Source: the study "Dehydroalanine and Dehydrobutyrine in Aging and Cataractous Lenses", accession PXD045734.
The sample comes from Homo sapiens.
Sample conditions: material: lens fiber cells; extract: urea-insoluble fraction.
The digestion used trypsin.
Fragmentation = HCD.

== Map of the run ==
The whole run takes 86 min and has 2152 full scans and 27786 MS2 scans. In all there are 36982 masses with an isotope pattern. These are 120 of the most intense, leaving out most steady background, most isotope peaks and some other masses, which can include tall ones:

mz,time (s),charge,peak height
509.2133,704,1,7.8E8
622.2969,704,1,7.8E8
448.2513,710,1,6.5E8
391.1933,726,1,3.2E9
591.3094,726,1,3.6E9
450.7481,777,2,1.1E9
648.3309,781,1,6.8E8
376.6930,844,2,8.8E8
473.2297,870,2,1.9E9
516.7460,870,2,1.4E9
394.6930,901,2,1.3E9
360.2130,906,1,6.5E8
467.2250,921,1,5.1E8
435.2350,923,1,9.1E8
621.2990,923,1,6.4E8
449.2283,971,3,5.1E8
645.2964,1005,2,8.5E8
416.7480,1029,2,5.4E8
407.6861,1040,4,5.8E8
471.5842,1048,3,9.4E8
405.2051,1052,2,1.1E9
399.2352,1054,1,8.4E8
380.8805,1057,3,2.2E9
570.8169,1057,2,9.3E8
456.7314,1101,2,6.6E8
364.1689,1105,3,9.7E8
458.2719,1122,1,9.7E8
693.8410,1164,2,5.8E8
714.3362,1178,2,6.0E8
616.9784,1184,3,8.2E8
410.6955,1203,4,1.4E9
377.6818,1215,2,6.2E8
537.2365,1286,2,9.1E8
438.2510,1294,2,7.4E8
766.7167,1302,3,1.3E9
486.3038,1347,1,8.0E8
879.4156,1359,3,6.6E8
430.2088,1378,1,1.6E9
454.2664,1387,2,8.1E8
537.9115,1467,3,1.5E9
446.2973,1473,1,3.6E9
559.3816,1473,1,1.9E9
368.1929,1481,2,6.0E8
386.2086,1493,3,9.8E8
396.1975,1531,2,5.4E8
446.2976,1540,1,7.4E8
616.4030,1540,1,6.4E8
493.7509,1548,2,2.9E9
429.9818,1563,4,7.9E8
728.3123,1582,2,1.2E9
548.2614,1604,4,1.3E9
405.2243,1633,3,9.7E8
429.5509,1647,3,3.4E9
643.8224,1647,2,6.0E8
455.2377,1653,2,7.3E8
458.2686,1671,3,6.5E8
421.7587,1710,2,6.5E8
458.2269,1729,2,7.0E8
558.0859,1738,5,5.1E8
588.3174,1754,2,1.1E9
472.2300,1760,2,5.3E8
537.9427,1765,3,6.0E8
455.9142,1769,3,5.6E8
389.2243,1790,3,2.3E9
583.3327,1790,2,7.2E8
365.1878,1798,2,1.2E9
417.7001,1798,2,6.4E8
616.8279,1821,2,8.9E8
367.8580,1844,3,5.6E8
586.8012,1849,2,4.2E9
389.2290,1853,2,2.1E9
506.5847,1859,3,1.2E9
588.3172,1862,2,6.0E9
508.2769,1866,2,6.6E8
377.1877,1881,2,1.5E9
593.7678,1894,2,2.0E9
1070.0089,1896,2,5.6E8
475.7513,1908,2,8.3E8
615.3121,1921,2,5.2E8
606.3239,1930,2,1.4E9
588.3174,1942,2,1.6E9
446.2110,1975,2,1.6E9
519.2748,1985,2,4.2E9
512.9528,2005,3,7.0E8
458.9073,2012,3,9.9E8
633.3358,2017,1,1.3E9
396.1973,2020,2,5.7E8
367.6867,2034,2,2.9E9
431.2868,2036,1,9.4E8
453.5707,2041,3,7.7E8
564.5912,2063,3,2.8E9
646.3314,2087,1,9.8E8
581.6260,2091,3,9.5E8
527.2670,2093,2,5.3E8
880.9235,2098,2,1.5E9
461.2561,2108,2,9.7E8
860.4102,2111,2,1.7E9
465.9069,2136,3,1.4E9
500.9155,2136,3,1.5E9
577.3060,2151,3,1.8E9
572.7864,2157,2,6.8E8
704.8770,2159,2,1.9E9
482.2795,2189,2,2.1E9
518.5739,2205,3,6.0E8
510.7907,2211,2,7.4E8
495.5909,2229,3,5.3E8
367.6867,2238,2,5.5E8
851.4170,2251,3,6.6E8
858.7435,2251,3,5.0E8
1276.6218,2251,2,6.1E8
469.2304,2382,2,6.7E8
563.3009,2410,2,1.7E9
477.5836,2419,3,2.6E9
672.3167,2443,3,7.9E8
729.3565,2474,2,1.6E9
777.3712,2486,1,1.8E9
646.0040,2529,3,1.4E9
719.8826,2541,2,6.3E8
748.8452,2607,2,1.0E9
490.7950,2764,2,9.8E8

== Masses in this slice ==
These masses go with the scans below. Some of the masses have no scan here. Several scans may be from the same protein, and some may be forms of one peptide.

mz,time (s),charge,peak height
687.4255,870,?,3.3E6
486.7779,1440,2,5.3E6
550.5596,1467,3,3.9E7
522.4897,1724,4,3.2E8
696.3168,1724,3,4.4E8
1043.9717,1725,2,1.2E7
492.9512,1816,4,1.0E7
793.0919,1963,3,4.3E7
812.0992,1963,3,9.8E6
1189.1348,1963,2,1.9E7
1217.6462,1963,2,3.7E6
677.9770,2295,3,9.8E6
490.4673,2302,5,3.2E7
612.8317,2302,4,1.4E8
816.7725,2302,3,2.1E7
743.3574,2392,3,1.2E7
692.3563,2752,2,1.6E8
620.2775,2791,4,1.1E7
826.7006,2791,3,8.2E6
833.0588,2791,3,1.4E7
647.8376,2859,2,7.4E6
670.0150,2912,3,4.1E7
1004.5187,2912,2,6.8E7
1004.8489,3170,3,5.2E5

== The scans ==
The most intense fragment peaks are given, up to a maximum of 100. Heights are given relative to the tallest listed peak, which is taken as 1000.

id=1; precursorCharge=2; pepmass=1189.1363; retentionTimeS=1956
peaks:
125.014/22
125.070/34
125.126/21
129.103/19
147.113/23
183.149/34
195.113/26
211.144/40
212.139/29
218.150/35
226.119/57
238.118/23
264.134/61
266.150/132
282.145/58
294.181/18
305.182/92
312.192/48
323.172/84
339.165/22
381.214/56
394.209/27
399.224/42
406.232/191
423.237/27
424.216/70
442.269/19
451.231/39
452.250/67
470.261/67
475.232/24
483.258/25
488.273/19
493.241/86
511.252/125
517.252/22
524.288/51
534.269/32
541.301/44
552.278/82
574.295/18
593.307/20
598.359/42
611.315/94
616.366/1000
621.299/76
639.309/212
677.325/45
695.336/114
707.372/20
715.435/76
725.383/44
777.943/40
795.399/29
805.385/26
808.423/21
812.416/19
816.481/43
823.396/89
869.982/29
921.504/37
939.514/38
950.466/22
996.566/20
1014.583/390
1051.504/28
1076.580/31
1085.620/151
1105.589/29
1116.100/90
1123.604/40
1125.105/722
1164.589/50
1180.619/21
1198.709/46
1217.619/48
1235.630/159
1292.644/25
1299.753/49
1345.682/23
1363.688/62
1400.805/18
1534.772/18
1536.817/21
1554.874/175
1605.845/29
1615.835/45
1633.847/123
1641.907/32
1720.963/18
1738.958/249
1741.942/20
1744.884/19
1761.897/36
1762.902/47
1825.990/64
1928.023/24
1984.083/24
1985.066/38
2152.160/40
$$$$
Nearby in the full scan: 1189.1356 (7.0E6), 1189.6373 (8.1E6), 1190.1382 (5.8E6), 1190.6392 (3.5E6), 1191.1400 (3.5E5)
Fragment matches: 147.113: y1, 218.150: y2, 305.182: y3, 406.232: y4, 616.366: y6, 715.435: y7, 816.481: y8, 1014.583: y10, 1085.620: y11, 1198.709: y12, 1299.753: y13, 1400.805: y14, 1554.874: y16, 777.943: y16²⁺, 1641.907: y17, 1738.958: y18, 869.982: y18²⁺, 1825.990: y19, 2152.160: y23, 1076.580: y23²⁺, 1125.105: y24²⁺, 226.119: b3, 323.172: b4, 394.209: b5, 451.231: b6, 552.278: b7, 639.309: b8, 823.396: b10, 1292.644: b15, 1363.688: b16, 1761.897: b20, 129.103: y1-H2O, 598.359: y6-H2O, 996.566: y10-H2O, 1720.963: y18-H2O, 1116.100: y24-H2O²⁺, 534.269: b7-H2O, 621.299: b8-H2O, 805.385: b10-H2O, 1345.682: b16-H2O, 423.237: a6, 611.315: a8, 795.399: a10, 1180.619: parent-NH3²⁺, 183.149: int(PI-CO), 195.113: int(PP), 211.144: int(PI), 264.134: int(PSP-H2O), 266.150: int(APP), 282.145: int(PSP), 294.181: int(PIT-H2O), 312.192: int(PIT), 339.165: int(PSPG), 399.224: int(PTTV), 424.216: int(PPAGT), 470.261: int(PGTTL), 511.252: int(PPAGTS), 541.301: int(PGTTLA), 1762.902: b20 13C
Candidate sequences:
  GAPPAGTSPSPGTTLAPTTVPITSAK	firm

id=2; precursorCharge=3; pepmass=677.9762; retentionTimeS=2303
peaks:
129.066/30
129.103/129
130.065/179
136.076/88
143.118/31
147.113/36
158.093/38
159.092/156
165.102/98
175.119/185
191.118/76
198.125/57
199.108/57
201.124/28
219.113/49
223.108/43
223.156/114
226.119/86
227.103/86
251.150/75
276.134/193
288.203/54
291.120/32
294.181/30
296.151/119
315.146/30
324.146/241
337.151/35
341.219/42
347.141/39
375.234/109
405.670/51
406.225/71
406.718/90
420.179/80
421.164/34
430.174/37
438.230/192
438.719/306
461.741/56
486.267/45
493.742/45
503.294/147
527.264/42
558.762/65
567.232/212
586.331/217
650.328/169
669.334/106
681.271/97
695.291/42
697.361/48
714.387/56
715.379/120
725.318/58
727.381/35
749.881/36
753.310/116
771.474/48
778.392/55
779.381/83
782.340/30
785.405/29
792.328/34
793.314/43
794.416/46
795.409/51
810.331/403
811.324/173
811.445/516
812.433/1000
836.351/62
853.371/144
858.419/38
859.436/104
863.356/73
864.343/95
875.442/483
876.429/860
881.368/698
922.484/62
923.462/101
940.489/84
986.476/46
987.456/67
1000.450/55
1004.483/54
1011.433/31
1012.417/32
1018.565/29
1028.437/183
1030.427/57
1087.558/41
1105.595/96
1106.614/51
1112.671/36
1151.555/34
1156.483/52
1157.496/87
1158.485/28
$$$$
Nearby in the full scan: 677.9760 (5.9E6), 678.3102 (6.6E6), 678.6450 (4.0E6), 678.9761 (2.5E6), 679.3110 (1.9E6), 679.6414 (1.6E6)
Fragment matches: 175.119: y1, 288.203: y2, 375.234: y3, 503.294: y4, 650.328: y5, 876.429: y7, 438.719: y7²⁺, 1004.483: y8, 1151.555: y9, 324.146: b2, 567.232: b4, 753.310: b5, 810.331: b6, 405.670: b6²⁺, 881.368: b7, 1028.437: b8, 158.093: y1-NH3, 486.267: y4-NH3, 586.331: y5-CH4SO, 715.379: y6-CH4SO, 858.419: y7-H2O, 406.718: y7-CH4SO²⁺, 940.489: y8-CH4SO, 986.476: y8-H2O, 987.456: y8-NH3, 493.742: y8-H2O²⁺, 1087.558: y9-CH4SO, 420.179: b3-H2O, 421.164: b3-NH3, 792.328: b6-H2O, 863.356: b7-H2O, 864.343: b7-NH3, 296.151: a2, 725.318: a5, 782.340: a6, 853.371: a7, 1000.450: a8, 129.066: int(GA), 191.118: int(AF-CO), 198.125: int(QP-CO), 199.108: int(PQ(+0.98)-CO), 201.124: int(SL), 219.113: int(AF), 226.119: int(QP), 227.103: int(PQ(+0.98)), 276.134: int(FQ), 315.146: int(WGA), 430.174: int(WNE), 159.092: imm W
Candidate sequences:
  HWNEWGAFQPQ(+0.98)M(+15.99)QSLR	tentative
  HWNEWGAFQ(+0.98)PQM(+15.99)QSLR	tentative

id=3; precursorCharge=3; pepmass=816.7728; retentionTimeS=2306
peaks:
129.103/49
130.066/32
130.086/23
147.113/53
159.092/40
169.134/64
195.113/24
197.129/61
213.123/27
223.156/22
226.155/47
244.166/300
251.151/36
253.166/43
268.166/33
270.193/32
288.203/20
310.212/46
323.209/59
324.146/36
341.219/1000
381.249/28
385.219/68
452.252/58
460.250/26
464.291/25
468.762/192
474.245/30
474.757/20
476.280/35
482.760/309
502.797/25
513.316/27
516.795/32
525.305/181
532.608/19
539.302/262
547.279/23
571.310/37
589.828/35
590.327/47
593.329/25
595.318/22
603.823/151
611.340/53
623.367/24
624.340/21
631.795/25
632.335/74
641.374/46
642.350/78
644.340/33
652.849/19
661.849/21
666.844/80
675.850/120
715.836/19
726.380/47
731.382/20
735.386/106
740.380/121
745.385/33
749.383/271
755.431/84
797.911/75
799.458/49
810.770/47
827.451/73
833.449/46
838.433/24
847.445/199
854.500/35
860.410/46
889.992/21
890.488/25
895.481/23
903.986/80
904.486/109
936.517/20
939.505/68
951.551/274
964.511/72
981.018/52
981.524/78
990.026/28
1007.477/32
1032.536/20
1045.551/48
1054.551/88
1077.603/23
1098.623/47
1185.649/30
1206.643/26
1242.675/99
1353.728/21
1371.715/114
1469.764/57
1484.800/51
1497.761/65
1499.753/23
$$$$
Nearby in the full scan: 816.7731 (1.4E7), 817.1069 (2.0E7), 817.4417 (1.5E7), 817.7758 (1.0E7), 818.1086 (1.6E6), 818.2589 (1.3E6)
Fragment matches: 147.113: y1, 244.166: y2, 341.219: y3, 571.310: y5, 642.350: y6, 755.431: y7, 854.500: y8, 951.551: y9, 476.280: y9²⁺, 1098.623: y10, 1185.649: y11, 593.329: y11²⁺, 1242.675: y12, 1371.715: y13, 1484.800: y14, 270.193: b2, 385.219: b3, 513.316: b4, 641.374: b5, 827.451: b6, 964.511: b7, 482.760: b7²⁺, 1077.603: b8, 539.302: b8²⁺, 1206.643: b9, 603.823: b9²⁺, 632.335: b10²⁺, 675.850: b11²⁺, 1497.761: b12, 749.383: b12²⁺, 797.911: b13²⁺, 847.445: b14²⁺, 903.986: b15²⁺, 939.505: b16²⁺, 990.026: b17²⁺, 1054.551: b18²⁺, 129.103: y1-H2O, 130.086: y1-NH3, 226.155: y2-H2O, 323.209: y3-H2O, 452.252: y4-H2O, 253.166: b2-NH3, 623.367: b5-H2O, 474.245: b7-NH3²⁺, 666.844: b11-H2O²⁺, 740.380: b12-H2O²⁺, 838.433: b14-H2O²⁺, 895.481: b15-NH3²⁺, 981.018: b17-H2O²⁺, 981.524: b17-NH3²⁺, 1045.551: b18-H2O²⁺, 799.458: a6, 936.517: a7, 1469.764: a12, 810.770: parent-H2O³⁺, 169.134: int(PV-CO), 195.113: int(PP), 197.129: int(PV), 223.156: int(HL-CO), 251.151: int(HL), 310.212: int(PVL), 324.146: int(WH), 381.249: int(PVLA), 611.340: int(PVLATE), 159.092: imm W, 904.486: b15²⁺ 13C
Candidate sequences:
  LRDKQWHLEGSFPVLATEPPK	firm

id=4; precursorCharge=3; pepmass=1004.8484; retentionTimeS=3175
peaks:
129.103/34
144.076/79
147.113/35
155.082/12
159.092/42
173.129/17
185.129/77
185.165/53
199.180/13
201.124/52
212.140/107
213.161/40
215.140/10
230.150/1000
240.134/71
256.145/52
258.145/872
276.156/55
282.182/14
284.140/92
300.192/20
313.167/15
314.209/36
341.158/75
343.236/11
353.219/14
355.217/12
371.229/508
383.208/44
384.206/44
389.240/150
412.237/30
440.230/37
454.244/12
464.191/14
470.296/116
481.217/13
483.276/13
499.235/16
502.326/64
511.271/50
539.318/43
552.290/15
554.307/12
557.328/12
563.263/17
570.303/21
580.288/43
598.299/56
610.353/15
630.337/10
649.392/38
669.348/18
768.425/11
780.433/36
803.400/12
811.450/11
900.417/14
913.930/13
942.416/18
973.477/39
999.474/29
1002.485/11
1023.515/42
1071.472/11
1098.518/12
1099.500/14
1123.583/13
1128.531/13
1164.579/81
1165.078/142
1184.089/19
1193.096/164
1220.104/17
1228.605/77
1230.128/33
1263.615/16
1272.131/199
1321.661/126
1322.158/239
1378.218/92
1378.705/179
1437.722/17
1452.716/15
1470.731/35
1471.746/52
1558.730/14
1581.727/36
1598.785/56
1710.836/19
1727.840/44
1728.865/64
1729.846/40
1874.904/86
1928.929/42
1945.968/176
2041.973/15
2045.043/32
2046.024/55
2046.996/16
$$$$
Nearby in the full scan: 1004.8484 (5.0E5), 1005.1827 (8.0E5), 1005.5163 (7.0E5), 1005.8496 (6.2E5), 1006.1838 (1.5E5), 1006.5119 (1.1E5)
Fragment matches: 147.113: y1, 276.156: y2, 389.240: y3, 502.326: y4, 649.392: y5, 780.433: y6, 1470.731: y12, 1598.785: y13, 1727.840: y14, 1874.904: y15, 1945.968: y16, 973.477: y16²⁺, 2045.043: y17, 1164.579: y19²⁺, 1193.096: y20²⁺, 1228.605: y21²⁺, 1272.131: y22²⁺, 1321.661: y23²⁺, 1378.218: y24²⁺, 258.145: b2, 371.229: b3, 470.296: b4, 557.328: b5, 129.103: y1-H2O, 1452.716: y12-H2O, 1710.836: y14-NH3, 1928.929: y16-NH3, 1184.089: y20-H2O²⁺, 1220.104: y21-NH3²⁺, 1263.615: y22-NH3²⁺, 240.134: b2-H2O, 353.219: b3-H2O, 539.318: b5-H2O, 610.353: b6-H2O, 230.150: a2, 343.236: a3, 155.082: int(GP), 185.165: int(IV-CO), 213.161: int(IV), 256.145: int(PW-CO), 282.182: int(IVS-H2O), 284.140: int(PW), 300.192: int(IVS), 341.158: int(GPW), 383.208: int(PWV), 440.230: int(GPWV), 454.244: int(PWVA), 159.092: imm W, 1165.078: y19²⁺ 13C, 1322.158: y23²⁺ 13C, 1471.746: y12 13C
Candidate sequences:
  (+57.02)-SIIVSAGPWVAFEQSNFRGEMFILEK	fair

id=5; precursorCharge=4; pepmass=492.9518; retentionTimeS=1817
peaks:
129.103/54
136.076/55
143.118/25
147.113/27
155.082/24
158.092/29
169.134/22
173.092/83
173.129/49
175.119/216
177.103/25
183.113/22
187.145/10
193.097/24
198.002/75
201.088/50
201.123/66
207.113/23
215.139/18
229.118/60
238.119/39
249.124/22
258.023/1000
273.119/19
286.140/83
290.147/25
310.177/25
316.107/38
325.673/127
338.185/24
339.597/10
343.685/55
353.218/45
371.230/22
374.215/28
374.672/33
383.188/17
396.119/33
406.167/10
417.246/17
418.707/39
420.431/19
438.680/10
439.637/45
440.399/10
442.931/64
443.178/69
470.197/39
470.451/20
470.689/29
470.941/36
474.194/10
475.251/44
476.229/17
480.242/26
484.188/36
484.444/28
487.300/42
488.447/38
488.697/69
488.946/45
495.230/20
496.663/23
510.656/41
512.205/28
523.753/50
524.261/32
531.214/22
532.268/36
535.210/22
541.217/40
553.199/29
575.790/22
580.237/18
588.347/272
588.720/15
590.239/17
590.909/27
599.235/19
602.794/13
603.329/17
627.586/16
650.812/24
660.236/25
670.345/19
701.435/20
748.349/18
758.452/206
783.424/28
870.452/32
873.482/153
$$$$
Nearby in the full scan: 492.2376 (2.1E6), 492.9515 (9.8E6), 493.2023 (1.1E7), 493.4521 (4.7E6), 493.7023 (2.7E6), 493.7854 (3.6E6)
Fragment matches: 175.119: y1, 290.147: y2, 325.673: y5²⁺, 383.188: y6²⁺, 418.707: y7²⁺, 475.251: y8²⁺, 532.268: y9²⁺, 575.790: y10²⁺, 512.205: y13³⁺, 541.217: y14³⁺, 406.167: y14⁴⁺, 590.239: y15³⁺, 442.931: y15⁴⁺, 201.088: b2, 158.092: y1-NH3, 273.119: y2-NH3, 476.229: y4-H2O, 748.349: y6-NH3, 374.672: y6-NH3²⁺, 523.753: y9-NH3²⁺, 474.194: b5-H2O, 173.092: a2, 488.447: parent-H2O⁴⁺, 488.697: parent-NH3⁴⁺, 443.178: y15⁴⁺ 13C, 488.946: parent-NH3⁴⁺ 13C
Candidate sequences:
  AEFSGEC(+57.02)SNLADRGFDR with a calcium ion in place of two protons (+37.947 Da) (unlocalised)	good

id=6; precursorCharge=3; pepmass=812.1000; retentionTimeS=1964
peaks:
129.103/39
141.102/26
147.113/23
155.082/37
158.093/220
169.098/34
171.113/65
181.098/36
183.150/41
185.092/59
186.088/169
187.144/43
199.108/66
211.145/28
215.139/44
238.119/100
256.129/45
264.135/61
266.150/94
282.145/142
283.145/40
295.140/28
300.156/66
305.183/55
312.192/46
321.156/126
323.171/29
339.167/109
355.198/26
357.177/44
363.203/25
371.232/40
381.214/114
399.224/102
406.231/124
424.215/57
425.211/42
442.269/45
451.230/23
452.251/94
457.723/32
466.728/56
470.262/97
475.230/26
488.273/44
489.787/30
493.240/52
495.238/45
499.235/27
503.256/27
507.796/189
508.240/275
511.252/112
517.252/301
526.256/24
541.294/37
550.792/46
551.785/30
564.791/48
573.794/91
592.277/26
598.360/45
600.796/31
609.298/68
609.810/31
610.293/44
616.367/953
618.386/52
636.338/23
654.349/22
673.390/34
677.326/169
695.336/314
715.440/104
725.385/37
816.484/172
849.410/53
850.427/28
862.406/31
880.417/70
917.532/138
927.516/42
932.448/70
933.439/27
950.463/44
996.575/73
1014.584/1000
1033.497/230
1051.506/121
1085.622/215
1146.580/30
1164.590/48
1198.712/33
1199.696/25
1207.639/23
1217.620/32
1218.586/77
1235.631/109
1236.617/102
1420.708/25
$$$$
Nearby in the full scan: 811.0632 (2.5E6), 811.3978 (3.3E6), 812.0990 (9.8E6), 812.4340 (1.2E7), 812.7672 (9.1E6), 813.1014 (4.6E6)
Against scan 1, this peptide measures about 57.02 Da heavier. The peaks in common include scan 1's y3, y4, y6, y7, y8, y10, y11 and y12. Shifted by that mass: that scan's b5 to 451.230, b7 to 609.298, b10 to 880.417, b16 to 1420.708.
Fragment matches: 147.113: y1, 305.183: y3, 406.231: y4, 616.367: y6, 715.440: y7, 816.484: y8, 917.532: y9, 1014.584: y10, 507.796: y10²⁺, 1085.622: y11, 1198.712: y12, 186.088: b2, 451.230: b5, 609.298: b7, 880.417: b10, 1420.708: b16, 129.103: y1-H2O, 598.360: y6-H2O, 996.575: y10-H2O, 862.406: b10-H2O, 1218.586: b14-H2O, 158.093: a2, 141.102: int(AP-CO), 155.082: int(PG), 169.098: int(AP), 171.113: int(PT-CO), 181.098: int(PT-H2O), 183.150: int(PI-CO), 185.092: int(SP), 187.144: int(TL-CO), 199.108: int(PT), 211.145: int(PI), 215.139: int(TL), 238.119: int(PGT-H2O), 256.129: int(PGT), 264.135: int(PSP-H2O), 266.150: int(APP), 282.145: int(PSP), 300.156: int(PTT), 312.192: int(PIT), 323.171: int(PPAG), 339.167: int(PSPG), 357.177: int(PGTT), 399.224: int(PTTV), 470.262: int(PGTTL), 511.252: int(PPAGTS)
Candidate sequences:
  (+57.02)-GAPPAGTSPSPGTTLAPTTVPITSAK	fair

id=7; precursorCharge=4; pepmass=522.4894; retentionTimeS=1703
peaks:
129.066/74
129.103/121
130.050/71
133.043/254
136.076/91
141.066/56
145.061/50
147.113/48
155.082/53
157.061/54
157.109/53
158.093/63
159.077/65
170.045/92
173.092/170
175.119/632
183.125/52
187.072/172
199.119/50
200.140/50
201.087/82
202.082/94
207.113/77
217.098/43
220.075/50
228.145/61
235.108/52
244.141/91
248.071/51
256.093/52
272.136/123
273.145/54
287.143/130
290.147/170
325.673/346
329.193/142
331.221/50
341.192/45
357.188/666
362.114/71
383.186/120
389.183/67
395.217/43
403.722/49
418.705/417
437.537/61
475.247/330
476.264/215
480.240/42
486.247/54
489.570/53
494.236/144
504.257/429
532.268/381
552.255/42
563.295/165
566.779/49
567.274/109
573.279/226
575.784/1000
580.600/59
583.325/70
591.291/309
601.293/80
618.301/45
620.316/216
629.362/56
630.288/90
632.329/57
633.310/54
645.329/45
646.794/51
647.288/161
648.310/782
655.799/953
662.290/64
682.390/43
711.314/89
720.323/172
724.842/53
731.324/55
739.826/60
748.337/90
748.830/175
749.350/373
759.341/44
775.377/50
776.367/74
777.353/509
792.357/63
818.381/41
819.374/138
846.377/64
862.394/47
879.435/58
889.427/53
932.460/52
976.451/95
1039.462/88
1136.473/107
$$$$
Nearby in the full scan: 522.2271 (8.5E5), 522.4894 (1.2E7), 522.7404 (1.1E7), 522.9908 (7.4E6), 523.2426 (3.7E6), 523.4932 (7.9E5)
Compared with scan 5, the neutral mass is about 118.15 Da heavier. Shared peaks include that scan's y1, y2, y5²⁺, y6²⁺, y7²⁺, y8²⁺, y9²⁺ and y10²⁺.
Fragment matches: 175.119: y1, 290.147: y2, 494.236: y4, 325.673: y5²⁺, 383.186: y6²⁺, 418.705: y7²⁺, 475.247: y8²⁺, 532.268: y9²⁺, 575.784: y10²⁺, 655.799: y11²⁺, 437.537: y11³⁺, 720.323: y12²⁺, 748.830: y13²⁺, 228.145: b2, 357.188: b3, 504.257: b4, 591.291: b5, 648.310: b6, 777.353: b7, 389.183: b7²⁺, 157.109: y1-H2O, 158.093: y1-NH3, 272.136: y2-H2O, 632.329: y5-H2O, 633.310: y5-NH3, 748.337: y6-NH3, 819.374: y7-NH3, 932.460: y8-NH3, 566.779: y10-H2O²⁺, 567.274: y10-NH3²⁺, 646.794: y11-H2O²⁺, 647.288: y11-NH3²⁺, 711.314: y12-H2O²⁺, 739.826: y13-H2O²⁺, 486.247: b4-H2O, 573.279: b5-H2O, 287.143: b5-H2O²⁺, 759.341: b7-H2O, 329.193: a3, 476.264: a4, 563.295: a5, 620.316: a6, 145.061: int(SG), 159.077: int(GE-CO), 173.092: int(AE-CO), 187.072: int(GE), 201.087: int(AE), 202.082: int(SN), 207.113: int(FS-CO), 217.098: int(FS-H2O), 220.075: int(C(+57.02)S-CO), 235.108: int(FS), 248.071: int(C(+57.02)S), 362.114: int(C(+57.02)SN), 133.043: imm C(cam)
Candidate sequences:
  RAEFSGEC(+57.02)SNLADRGFDR	firm

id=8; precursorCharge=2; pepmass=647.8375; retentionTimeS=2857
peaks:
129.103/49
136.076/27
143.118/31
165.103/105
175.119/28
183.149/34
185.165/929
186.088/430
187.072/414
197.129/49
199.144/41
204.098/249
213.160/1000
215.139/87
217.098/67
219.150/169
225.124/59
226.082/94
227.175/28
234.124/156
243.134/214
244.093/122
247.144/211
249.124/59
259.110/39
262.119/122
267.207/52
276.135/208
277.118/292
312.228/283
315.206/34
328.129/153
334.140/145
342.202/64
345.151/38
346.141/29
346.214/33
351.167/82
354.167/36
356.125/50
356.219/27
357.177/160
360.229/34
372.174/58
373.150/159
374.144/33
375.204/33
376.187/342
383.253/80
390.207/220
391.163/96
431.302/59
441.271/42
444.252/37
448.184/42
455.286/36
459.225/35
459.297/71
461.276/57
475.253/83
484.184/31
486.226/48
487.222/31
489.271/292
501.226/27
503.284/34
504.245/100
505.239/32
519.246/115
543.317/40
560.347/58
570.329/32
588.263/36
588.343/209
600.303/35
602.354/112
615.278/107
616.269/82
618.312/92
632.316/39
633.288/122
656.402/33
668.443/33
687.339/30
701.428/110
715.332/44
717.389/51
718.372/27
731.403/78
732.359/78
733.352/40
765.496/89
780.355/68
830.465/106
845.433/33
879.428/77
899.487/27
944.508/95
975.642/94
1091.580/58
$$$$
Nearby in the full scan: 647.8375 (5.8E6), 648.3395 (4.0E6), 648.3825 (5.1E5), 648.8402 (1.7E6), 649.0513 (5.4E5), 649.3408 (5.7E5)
Fragment matches: 204.098: y2, 351.167: y3, 213.160: b2, 312.228: b3, 459.297: b4, 588.343: b5, 701.428: b6, 830.465: b7, 944.508: b8, 1091.580: b9, 186.088: y2-H2O, 187.072: y2-NH3, 334.140: y3-NH3, 448.184: y4-NH3, 570.329: b5-H2O, 185.165: a2, 431.302: a4, 560.347: a5, 346.214: int(VVF), 354.167: int(ELE-H2O), 357.177: int(LEN), 372.174: int(ELE), 373.150: int(ENF-H2O), 376.187: int(VFE), 391.163: int(ENF), 475.253: int(VVFE), 489.271: int(VFEL), 504.245: int(LENF), 519.246: int(FELE)
Candidate sequences:
  LVVFELENFQG	firm

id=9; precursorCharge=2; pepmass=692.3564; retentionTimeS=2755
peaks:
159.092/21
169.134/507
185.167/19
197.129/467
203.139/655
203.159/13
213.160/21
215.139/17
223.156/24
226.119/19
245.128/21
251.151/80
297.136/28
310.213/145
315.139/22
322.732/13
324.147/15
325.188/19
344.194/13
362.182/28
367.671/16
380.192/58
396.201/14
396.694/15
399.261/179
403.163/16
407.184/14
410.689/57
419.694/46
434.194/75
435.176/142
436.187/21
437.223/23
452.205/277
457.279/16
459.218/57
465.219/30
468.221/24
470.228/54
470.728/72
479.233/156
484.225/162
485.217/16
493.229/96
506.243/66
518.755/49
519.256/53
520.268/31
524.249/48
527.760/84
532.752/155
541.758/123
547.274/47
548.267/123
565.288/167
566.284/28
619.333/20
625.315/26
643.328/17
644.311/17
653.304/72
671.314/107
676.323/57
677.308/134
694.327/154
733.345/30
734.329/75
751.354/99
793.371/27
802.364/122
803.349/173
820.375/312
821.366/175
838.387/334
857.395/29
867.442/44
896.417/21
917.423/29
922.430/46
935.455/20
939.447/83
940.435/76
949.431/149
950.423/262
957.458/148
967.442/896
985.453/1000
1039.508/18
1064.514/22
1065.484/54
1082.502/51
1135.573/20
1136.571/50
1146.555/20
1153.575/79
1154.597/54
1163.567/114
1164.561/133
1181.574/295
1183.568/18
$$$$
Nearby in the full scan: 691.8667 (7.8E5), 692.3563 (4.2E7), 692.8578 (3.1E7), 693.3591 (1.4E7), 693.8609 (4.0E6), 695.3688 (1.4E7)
Fragment matches: 203.139: y2, 399.261: y4, 452.205: b3, 565.288: b4, 694.327: b5, 751.354: b6, 838.387: b7, 419.694: b7²⁺, 985.453: b8, 493.229: b8²⁺, 1082.502: b9, 541.758: b9²⁺, 1181.574: b10, 297.136: b2-H2O, 434.194: b3-H2O, 435.176: b3-NH3, 547.274: b4-H2O, 548.267: b4-NH3, 676.323: b5-H2O, 677.308: b5-NH3, 733.345: b6-H2O, 734.329: b6-NH3, 367.671: b6-NH3²⁺, 820.375: b7-H2O, 821.366: b7-NH3, 410.689: b7-H2O²⁺, 967.442: b8-H2O, 484.225: b8-H2O²⁺, 1065.484: b9-NH3, 532.752: b9-H2O²⁺, 1163.567: b10-H2O, 1164.561: b10-NH3, 957.458: a8, 1153.575: a10, 169.134: int(PV-CO), 185.167: int(VL-CO), 197.129: int(PV), 213.160: int(VL), 223.156: int(HL-CO), 245.128: int(FP), 251.151: int(HL), 310.213: int(PVL), 324.147: int(WH), 344.194: int(FPV), 362.182: int(HLE-H2O), 380.192: int(HLE), 457.279: int(FPVL), 159.092: imm W
Candidate sequences:
  QWHLEGSFPVLA	firm

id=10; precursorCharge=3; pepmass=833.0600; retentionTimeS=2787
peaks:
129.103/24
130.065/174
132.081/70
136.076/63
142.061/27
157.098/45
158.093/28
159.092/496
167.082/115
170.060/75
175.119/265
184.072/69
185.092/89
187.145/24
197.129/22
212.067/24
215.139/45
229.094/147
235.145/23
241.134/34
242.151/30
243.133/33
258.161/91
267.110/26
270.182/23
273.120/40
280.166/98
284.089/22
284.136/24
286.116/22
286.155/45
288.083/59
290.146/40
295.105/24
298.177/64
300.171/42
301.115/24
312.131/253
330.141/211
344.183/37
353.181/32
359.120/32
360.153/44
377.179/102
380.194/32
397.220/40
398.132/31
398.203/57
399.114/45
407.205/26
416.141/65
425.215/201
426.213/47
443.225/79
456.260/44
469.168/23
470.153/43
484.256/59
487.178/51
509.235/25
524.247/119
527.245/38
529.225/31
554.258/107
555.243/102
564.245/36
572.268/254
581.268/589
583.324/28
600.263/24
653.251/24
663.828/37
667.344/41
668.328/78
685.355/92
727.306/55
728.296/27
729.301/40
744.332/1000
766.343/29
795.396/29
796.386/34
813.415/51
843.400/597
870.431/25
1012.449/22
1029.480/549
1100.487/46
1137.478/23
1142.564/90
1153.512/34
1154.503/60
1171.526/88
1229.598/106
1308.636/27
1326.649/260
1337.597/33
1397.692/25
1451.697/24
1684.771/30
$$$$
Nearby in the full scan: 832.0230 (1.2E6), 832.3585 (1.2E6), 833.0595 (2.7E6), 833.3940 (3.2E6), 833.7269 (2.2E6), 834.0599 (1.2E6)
Fragment matches: 175.119: y1, 290.146: y2, 377.179: y3, 524.247: y4, 581.268: y5, 744.332: y6, 843.400: y7, 1029.480: y8, 1142.564: y9, 1229.598: y10, 1326.649: y11, 663.828: y11²⁺, 1397.692: y12, 1684.771: y15, 229.094: b2, 330.141: b3, 443.225: b4, 572.268: b5, 685.355: b6, 813.415: b7, 870.431: b8, 1100.487: b10, 1171.526: b11, 158.093: y1-NH3, 273.120: y2-NH3, 360.153: y3-NH3, 564.245: y5-NH3, 727.306: y6-NH3, 1012.449: y8-NH3, 1308.636: y11-H2O, 212.067: b2-NH3, 312.131: b3-H2O, 425.215: b4-H2O, 554.258: b5-H2O, 555.243: b5-NH3, 667.344: b6-H2O, 668.328: b6-NH3, 795.396: b7-H2O, 796.386: b7-NH3, 1153.512: b11-H2O, 1154.503: b11-NH3, 1337.597: b13-H2O, 157.098: int(PS-CO), 167.082: int(PS-H2O), 185.092: int(PS), 187.145: int(TI-CO), 197.129: int(TI-H2O), 215.139: int(TI), 242.151: int(IQ), 243.133: int(IE), 258.161: int(WV-CO), 280.166: int(PSL-H2O), 286.155: int(WV), 288.083: int(GDD), 298.177: int(PSL), 300.171: int(LW), 301.115: int(QGD), 344.183: int(TIE), 359.120: int(GDDA), 416.141: int(QGDD), 484.256: int(PSLW), 583.324: int(PSLWV), 136.076: imm Y, 159.092: imm W
Candidate sequences:
  (+57.02)-GNTIEIQGDDAPSLWVYGFSDR	speculative

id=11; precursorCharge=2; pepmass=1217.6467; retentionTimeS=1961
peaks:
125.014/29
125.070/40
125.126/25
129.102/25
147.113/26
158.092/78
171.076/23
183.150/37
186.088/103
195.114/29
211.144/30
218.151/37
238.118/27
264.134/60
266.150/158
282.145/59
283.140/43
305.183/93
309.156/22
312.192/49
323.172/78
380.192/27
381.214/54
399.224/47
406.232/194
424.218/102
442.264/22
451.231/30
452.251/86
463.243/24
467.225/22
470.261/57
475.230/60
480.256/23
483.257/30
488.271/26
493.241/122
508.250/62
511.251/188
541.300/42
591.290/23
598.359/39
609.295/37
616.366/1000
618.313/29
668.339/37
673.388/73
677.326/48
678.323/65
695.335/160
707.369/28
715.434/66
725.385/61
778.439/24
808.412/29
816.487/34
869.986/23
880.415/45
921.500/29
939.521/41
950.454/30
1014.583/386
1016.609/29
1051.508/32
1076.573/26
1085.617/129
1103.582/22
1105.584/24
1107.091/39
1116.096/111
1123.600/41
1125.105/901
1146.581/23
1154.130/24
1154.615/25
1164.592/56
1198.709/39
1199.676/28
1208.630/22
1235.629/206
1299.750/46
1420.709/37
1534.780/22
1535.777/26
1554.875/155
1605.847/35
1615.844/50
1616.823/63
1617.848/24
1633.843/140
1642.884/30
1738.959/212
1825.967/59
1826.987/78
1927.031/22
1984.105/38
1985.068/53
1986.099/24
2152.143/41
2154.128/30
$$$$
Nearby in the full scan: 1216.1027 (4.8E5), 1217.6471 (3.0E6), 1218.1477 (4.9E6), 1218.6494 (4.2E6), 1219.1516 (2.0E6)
Relative to scan 1, this peptide measures about 57.02 Da heavier. Shared peaks include that scan's y13, y16, y18, y18²⁺, y19, y23, y23²⁺ and y24²⁺. Moved by the same mass: scan 1's b3 to 283.140, b4 to 380.192, b5 to 451.231, b6 to 508.250, b7 to 609.295.
Fragment matches: 147.113: y1, 218.151: y2, 305.183: y3, 406.232: y4, 616.366: y6, 715.434: y7, 816.487: y8, 1014.583: y10, 1085.617: y11, 1198.709: y12, 1299.750: y13, 1554.875: y16, 1738.959: y18, 869.986: y18²⁺, 1825.967: y19, 1927.031: y20, 2152.143: y23, 1076.573: y23²⁺, 1125.105: y24²⁺, 186.088: b2, 283.140: b3, 380.192: b4, 451.231: b5, 508.250: b6, 609.295: b7, 880.415: b10, 1420.709: b16, 129.102: y1-H2O, 598.359: y6-H2O, 1116.096: y24-H2O²⁺, 591.290: b7-H2O, 678.323: b8-H2O, 158.092: a2, 480.256: a6, 1208.630: parent-H2O²⁺, 183.150: int(PI-CO), 195.114: int(PP), 211.144: int(PI), 264.134: int(PSP-H2O), 266.150: int(APP), 282.145: int(PSP), 312.192: int(PIT), 323.172: int(PPAG), 399.224: int(PTTV), 424.218: int(PPAGT), 470.261: int(PGTTL), 511.251: int(PPAGTS), 541.300: int(PGTTLA)
Candidate sequences:
  (+57.02)-GAPPAGTSPSPGTTLAPTTVPITSAK	fair

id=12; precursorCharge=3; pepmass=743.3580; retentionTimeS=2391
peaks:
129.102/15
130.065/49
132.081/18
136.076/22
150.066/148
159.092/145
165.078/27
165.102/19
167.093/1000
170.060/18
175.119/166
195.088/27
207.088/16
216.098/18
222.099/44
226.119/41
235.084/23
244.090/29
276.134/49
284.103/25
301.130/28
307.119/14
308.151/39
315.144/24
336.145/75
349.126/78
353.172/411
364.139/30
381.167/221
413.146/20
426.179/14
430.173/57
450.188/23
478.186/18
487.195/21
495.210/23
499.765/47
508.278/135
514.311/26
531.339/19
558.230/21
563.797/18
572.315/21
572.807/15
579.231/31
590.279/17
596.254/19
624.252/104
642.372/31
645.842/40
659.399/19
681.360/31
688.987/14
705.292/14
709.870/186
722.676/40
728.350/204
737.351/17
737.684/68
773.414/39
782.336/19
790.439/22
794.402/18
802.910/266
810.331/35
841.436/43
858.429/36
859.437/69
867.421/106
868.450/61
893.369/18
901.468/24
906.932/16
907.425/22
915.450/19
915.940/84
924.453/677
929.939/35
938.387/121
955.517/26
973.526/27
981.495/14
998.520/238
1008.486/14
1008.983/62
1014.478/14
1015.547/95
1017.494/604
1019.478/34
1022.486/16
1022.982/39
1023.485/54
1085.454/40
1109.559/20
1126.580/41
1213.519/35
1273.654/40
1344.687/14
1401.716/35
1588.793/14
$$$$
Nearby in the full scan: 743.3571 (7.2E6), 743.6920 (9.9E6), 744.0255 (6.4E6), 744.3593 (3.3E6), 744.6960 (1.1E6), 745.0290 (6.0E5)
Fragment matches: 175.119: y1, 531.339: y4, 659.399: y5, 790.439: y6, 1015.547: y8, 508.278: y8²⁺, 645.842: y10²⁺, 681.360: y11²⁺, 709.870: y12²⁺, 802.910: y13²⁺, 924.453: y15²⁺, 1017.494: y16²⁺, 381.167: b2, 495.210: b3, 624.252: b4, 810.331: b5, 938.387: b7, 1085.454: b8, 1213.519: b9, 514.311: y4-NH3, 642.372: y5-NH3, 773.414: y6-NH3, 901.468: y7-NH3, 998.520: y8-NH3, 499.765: y8-NH3²⁺, 1126.580: y9-NH3, 563.797: y9-NH3²⁺, 1273.654: y10-NH3, 1344.687: y11-NH3, 1401.716: y12-NH3, 794.402: y13-NH3²⁺, 858.429: y14-H2O²⁺, 915.450: y15-H2O²⁺, 915.940: y15-NH3²⁺, 1008.486: y16-H2O²⁺, 1008.983: y16-NH3²⁺, 478.186: b3-NH3, 167.093: a1, 353.172: a2, 596.254: a4, 782.336: a5, 737.351: parent-H2O³⁺, 737.684: parent-NH3³⁺, 216.098: int(QS), 226.119: int(QP), 276.134: int(FQ), 301.130: int(WN), 315.144: int(WGA), 430.173: int(WNE), 487.195: int(NEWG), 159.092: imm W
Candidate sequences:
  H(+57.02)WNEWGAFQPQMQSLRR	tentative
  (+57.02)-HWNEWGAFQPQMQSLRR	speculative

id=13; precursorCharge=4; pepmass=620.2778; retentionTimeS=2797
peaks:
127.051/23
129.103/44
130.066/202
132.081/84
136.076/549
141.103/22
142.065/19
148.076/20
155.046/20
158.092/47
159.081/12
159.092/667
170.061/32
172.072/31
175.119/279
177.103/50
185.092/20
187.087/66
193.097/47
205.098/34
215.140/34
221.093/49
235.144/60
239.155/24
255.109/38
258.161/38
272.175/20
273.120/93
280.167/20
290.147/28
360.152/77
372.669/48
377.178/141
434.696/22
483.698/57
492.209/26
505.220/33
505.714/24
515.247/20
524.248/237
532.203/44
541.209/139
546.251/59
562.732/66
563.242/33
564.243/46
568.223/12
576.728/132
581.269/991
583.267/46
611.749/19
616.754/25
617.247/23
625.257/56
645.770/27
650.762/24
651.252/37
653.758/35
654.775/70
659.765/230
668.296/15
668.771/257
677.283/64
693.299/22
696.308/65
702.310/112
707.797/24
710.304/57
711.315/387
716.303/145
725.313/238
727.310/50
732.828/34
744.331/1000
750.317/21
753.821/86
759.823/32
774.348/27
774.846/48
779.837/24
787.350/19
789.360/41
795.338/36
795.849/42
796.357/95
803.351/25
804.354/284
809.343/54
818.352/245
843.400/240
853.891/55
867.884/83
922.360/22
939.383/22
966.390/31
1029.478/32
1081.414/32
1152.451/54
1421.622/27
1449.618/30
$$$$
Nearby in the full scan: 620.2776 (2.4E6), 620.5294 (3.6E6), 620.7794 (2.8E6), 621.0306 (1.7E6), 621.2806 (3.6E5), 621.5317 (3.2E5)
Fragment matches: 175.119: y1, 290.147: y2, 377.178: y3, 524.248: y4, 581.269: y5, 744.331: y6, 372.669: y6²⁺, 843.400: y7, 1029.478: y8, 172.072: b2, 273.120: b3, 515.247: b5, 966.390: b9, 1081.414: b10, 1152.451: b11, 1449.618: b14, 158.092: y1-NH3, 360.152: y3-NH3, 564.243: y5-NH3, 727.310: y6-NH3, 155.046: b2-NH3, 255.109: b3-H2O, 1421.622: a14, 177.103: int(GF-CO), 185.092: int(PS), 193.097: int(YG-CO), 205.098: int(GF), 215.140: int(TI), 221.093: int(YG), 136.076: imm Y, 159.092: imm W
Candidate sequences:
  GNTIEIQGDDAPSLWVYGFSDR, carrying a calcium ion in place of two protons (+37.947 Da) at an undetermined site	good

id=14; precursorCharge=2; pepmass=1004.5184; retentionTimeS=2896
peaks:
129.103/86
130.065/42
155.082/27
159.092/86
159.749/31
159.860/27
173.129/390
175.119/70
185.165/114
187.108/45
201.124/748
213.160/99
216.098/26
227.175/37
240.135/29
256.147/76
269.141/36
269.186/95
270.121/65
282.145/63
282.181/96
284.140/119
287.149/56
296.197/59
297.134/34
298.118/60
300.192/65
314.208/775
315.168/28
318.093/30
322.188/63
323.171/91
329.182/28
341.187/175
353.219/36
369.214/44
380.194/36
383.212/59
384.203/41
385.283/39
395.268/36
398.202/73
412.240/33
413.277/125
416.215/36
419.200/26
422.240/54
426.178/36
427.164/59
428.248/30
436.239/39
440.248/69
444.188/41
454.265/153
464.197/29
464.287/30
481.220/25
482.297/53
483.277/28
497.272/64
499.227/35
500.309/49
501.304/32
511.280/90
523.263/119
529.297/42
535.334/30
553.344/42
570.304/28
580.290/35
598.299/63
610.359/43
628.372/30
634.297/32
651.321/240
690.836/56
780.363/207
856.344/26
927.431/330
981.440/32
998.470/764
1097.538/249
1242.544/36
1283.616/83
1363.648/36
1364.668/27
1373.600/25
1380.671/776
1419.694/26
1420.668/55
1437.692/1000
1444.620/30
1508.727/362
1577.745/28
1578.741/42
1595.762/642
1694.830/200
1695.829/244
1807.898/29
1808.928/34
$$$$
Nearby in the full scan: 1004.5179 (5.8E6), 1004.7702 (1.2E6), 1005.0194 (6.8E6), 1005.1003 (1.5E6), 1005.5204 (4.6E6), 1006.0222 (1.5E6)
Fragment matches: 175.119: y1, 322.188: y2, 523.263: y4, 651.321: y5, 780.363: y6, 927.431: y7, 998.470: y8, 1097.538: y9, 1283.616: y10, 1380.671: y11, 690.836: y11²⁺, 1437.692: y12, 1508.727: y13, 1595.762: y14, 1694.830: y15, 1807.898: y16, 201.124: b2, 314.208: b3, 413.277: b4, 500.309: b5, 628.372: b7, 419.200: y3-NH3, 634.297: y5-NH3, 981.440: y8-NH3, 1363.648: y11-NH3, 1419.694: y12-H2O, 1420.668: y12-NH3, 1577.745: y14-H2O, 1578.741: y14-NH3, 296.197: b3-H2O, 395.268: b4-H2O, 482.297: b5-H2O, 610.359: b7-H2O, 173.129: a2, 385.283: a4, 155.082: int(GP), 185.165: int(IV-CO), 187.108: int(VS), 213.160: int(IV), 216.098: int(QS), 227.175: int(II), 256.147: int(PW-CO), 282.181: int(IVS-H2O), 284.140: int(PW), 300.192: int(IVS), 315.168: int(VSAG), 159.092: imm W, 1695.829: y15 13C
Candidate sequences:
  SIIVSAGPWVAFEQSNFR	firm

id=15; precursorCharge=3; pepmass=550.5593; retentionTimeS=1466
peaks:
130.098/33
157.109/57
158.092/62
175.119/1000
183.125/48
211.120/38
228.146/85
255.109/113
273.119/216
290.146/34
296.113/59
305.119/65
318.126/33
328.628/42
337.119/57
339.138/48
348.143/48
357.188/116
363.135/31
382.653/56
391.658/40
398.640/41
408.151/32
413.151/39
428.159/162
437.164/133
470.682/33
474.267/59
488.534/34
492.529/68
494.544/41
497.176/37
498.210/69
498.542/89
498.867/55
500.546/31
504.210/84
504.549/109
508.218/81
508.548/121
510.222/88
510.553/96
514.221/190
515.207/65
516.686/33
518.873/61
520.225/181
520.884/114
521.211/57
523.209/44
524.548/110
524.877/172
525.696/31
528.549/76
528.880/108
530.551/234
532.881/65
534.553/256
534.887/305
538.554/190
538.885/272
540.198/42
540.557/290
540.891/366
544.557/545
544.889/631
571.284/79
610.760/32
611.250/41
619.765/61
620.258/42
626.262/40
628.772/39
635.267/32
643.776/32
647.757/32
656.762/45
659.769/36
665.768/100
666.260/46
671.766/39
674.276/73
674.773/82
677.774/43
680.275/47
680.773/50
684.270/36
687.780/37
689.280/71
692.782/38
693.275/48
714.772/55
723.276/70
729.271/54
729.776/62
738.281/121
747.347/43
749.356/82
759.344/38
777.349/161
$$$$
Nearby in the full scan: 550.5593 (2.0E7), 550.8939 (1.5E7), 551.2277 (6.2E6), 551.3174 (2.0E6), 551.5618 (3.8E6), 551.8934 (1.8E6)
Fragment matches: none made
Candidate sequences: unknown

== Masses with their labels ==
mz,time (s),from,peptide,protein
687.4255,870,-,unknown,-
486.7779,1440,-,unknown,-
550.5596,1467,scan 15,unknown,-
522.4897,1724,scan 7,RAEFSGEC(+57.02)SNLADRGFDR,CRYBB1
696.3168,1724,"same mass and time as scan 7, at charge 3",RAEFSGEC(+57.02)SNLADRGFDR,CRYBB1
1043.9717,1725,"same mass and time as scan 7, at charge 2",RAEFSGEC(+57.02)SNLADRGFDR,CRYBB1
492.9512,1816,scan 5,AEFSGEC(+57.02)SNLADRGFDR with a calcium ion in place of two protons (+37.947 Da) (unlocalised),CRYBB1
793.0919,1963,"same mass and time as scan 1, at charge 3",GAPPAGTSPSPGTTLAPTTVPITSAK,CRYBB1
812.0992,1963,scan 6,(+57.02)-GAPPAGTSPSPGTTLAPTTVPITSAK (uncertain),"CRYBB1, if the peptide is right"
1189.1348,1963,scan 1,GAPPAGTSPSPGTTLAPTTVPITSAK,CRYBB1
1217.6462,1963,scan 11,(+57.02)-GAPPAGTSPSPGTTLAPTTVPITSAK (uncertain),"CRYBB1, if the peptide is right"
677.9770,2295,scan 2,HWNEWGAFQPQ(+0.98)M(+15.99)QSLR (site uncertain),CRYBB1
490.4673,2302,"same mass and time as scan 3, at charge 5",LRDKQWHLEGSFPVLATEPPK,CRYBB1
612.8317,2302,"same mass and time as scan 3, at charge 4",LRDKQWHLEGSFPVLATEPPK,CRYBB1
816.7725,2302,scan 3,LRDKQWHLEGSFPVLATEPPK,CRYBB1
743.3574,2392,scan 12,H(+57.02)WNEWGAFQPQMQSLRR (site uncertain),CRYBB1
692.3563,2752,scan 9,QWHLEGSFPVLA,CRYBB1
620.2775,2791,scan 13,GNTIEIQGDDAPSLWVYGFSDR with a calcium ion in place of two protons (+37.947 Da); the site is not settled,CRYBB1
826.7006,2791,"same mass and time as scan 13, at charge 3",GNTIEIQGDDAPSLWVYGFSDR with a calcium ion in place of two protons (+37.947 Da); the site is not settled,CRYBB1
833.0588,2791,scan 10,(+57.02)-GNTIEIQGDDAPSLWVYGFSDR (only a guess),"CRYBB1, if the peptide is right"
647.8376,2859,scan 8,LVVFELENFQG,CRYBB1
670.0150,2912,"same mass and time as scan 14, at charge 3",SIIVSAGPWVAFEQSNFR,CRYBB1
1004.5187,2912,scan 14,SIIVSAGPWVAFEQSNFR,CRYBB1
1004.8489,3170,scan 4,(+57.02)-SIIVSAGPWVAFEQSNFRGEMFILEK (uncertain),"CRYBB1, if the peptide is right"

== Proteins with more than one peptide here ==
- Scans 1, 2, 3, 5, 7, 8, 9, 12, 13 and 14: 10 peptides of Beta-crystallin B1 (CRYBB1, P53674). These scans cover residues 25-50, 61-71, 73-90, 93-110, 161-182 and 215-252 of its 252 residues. Scans 4, 6, 10 and 11 may belong here too.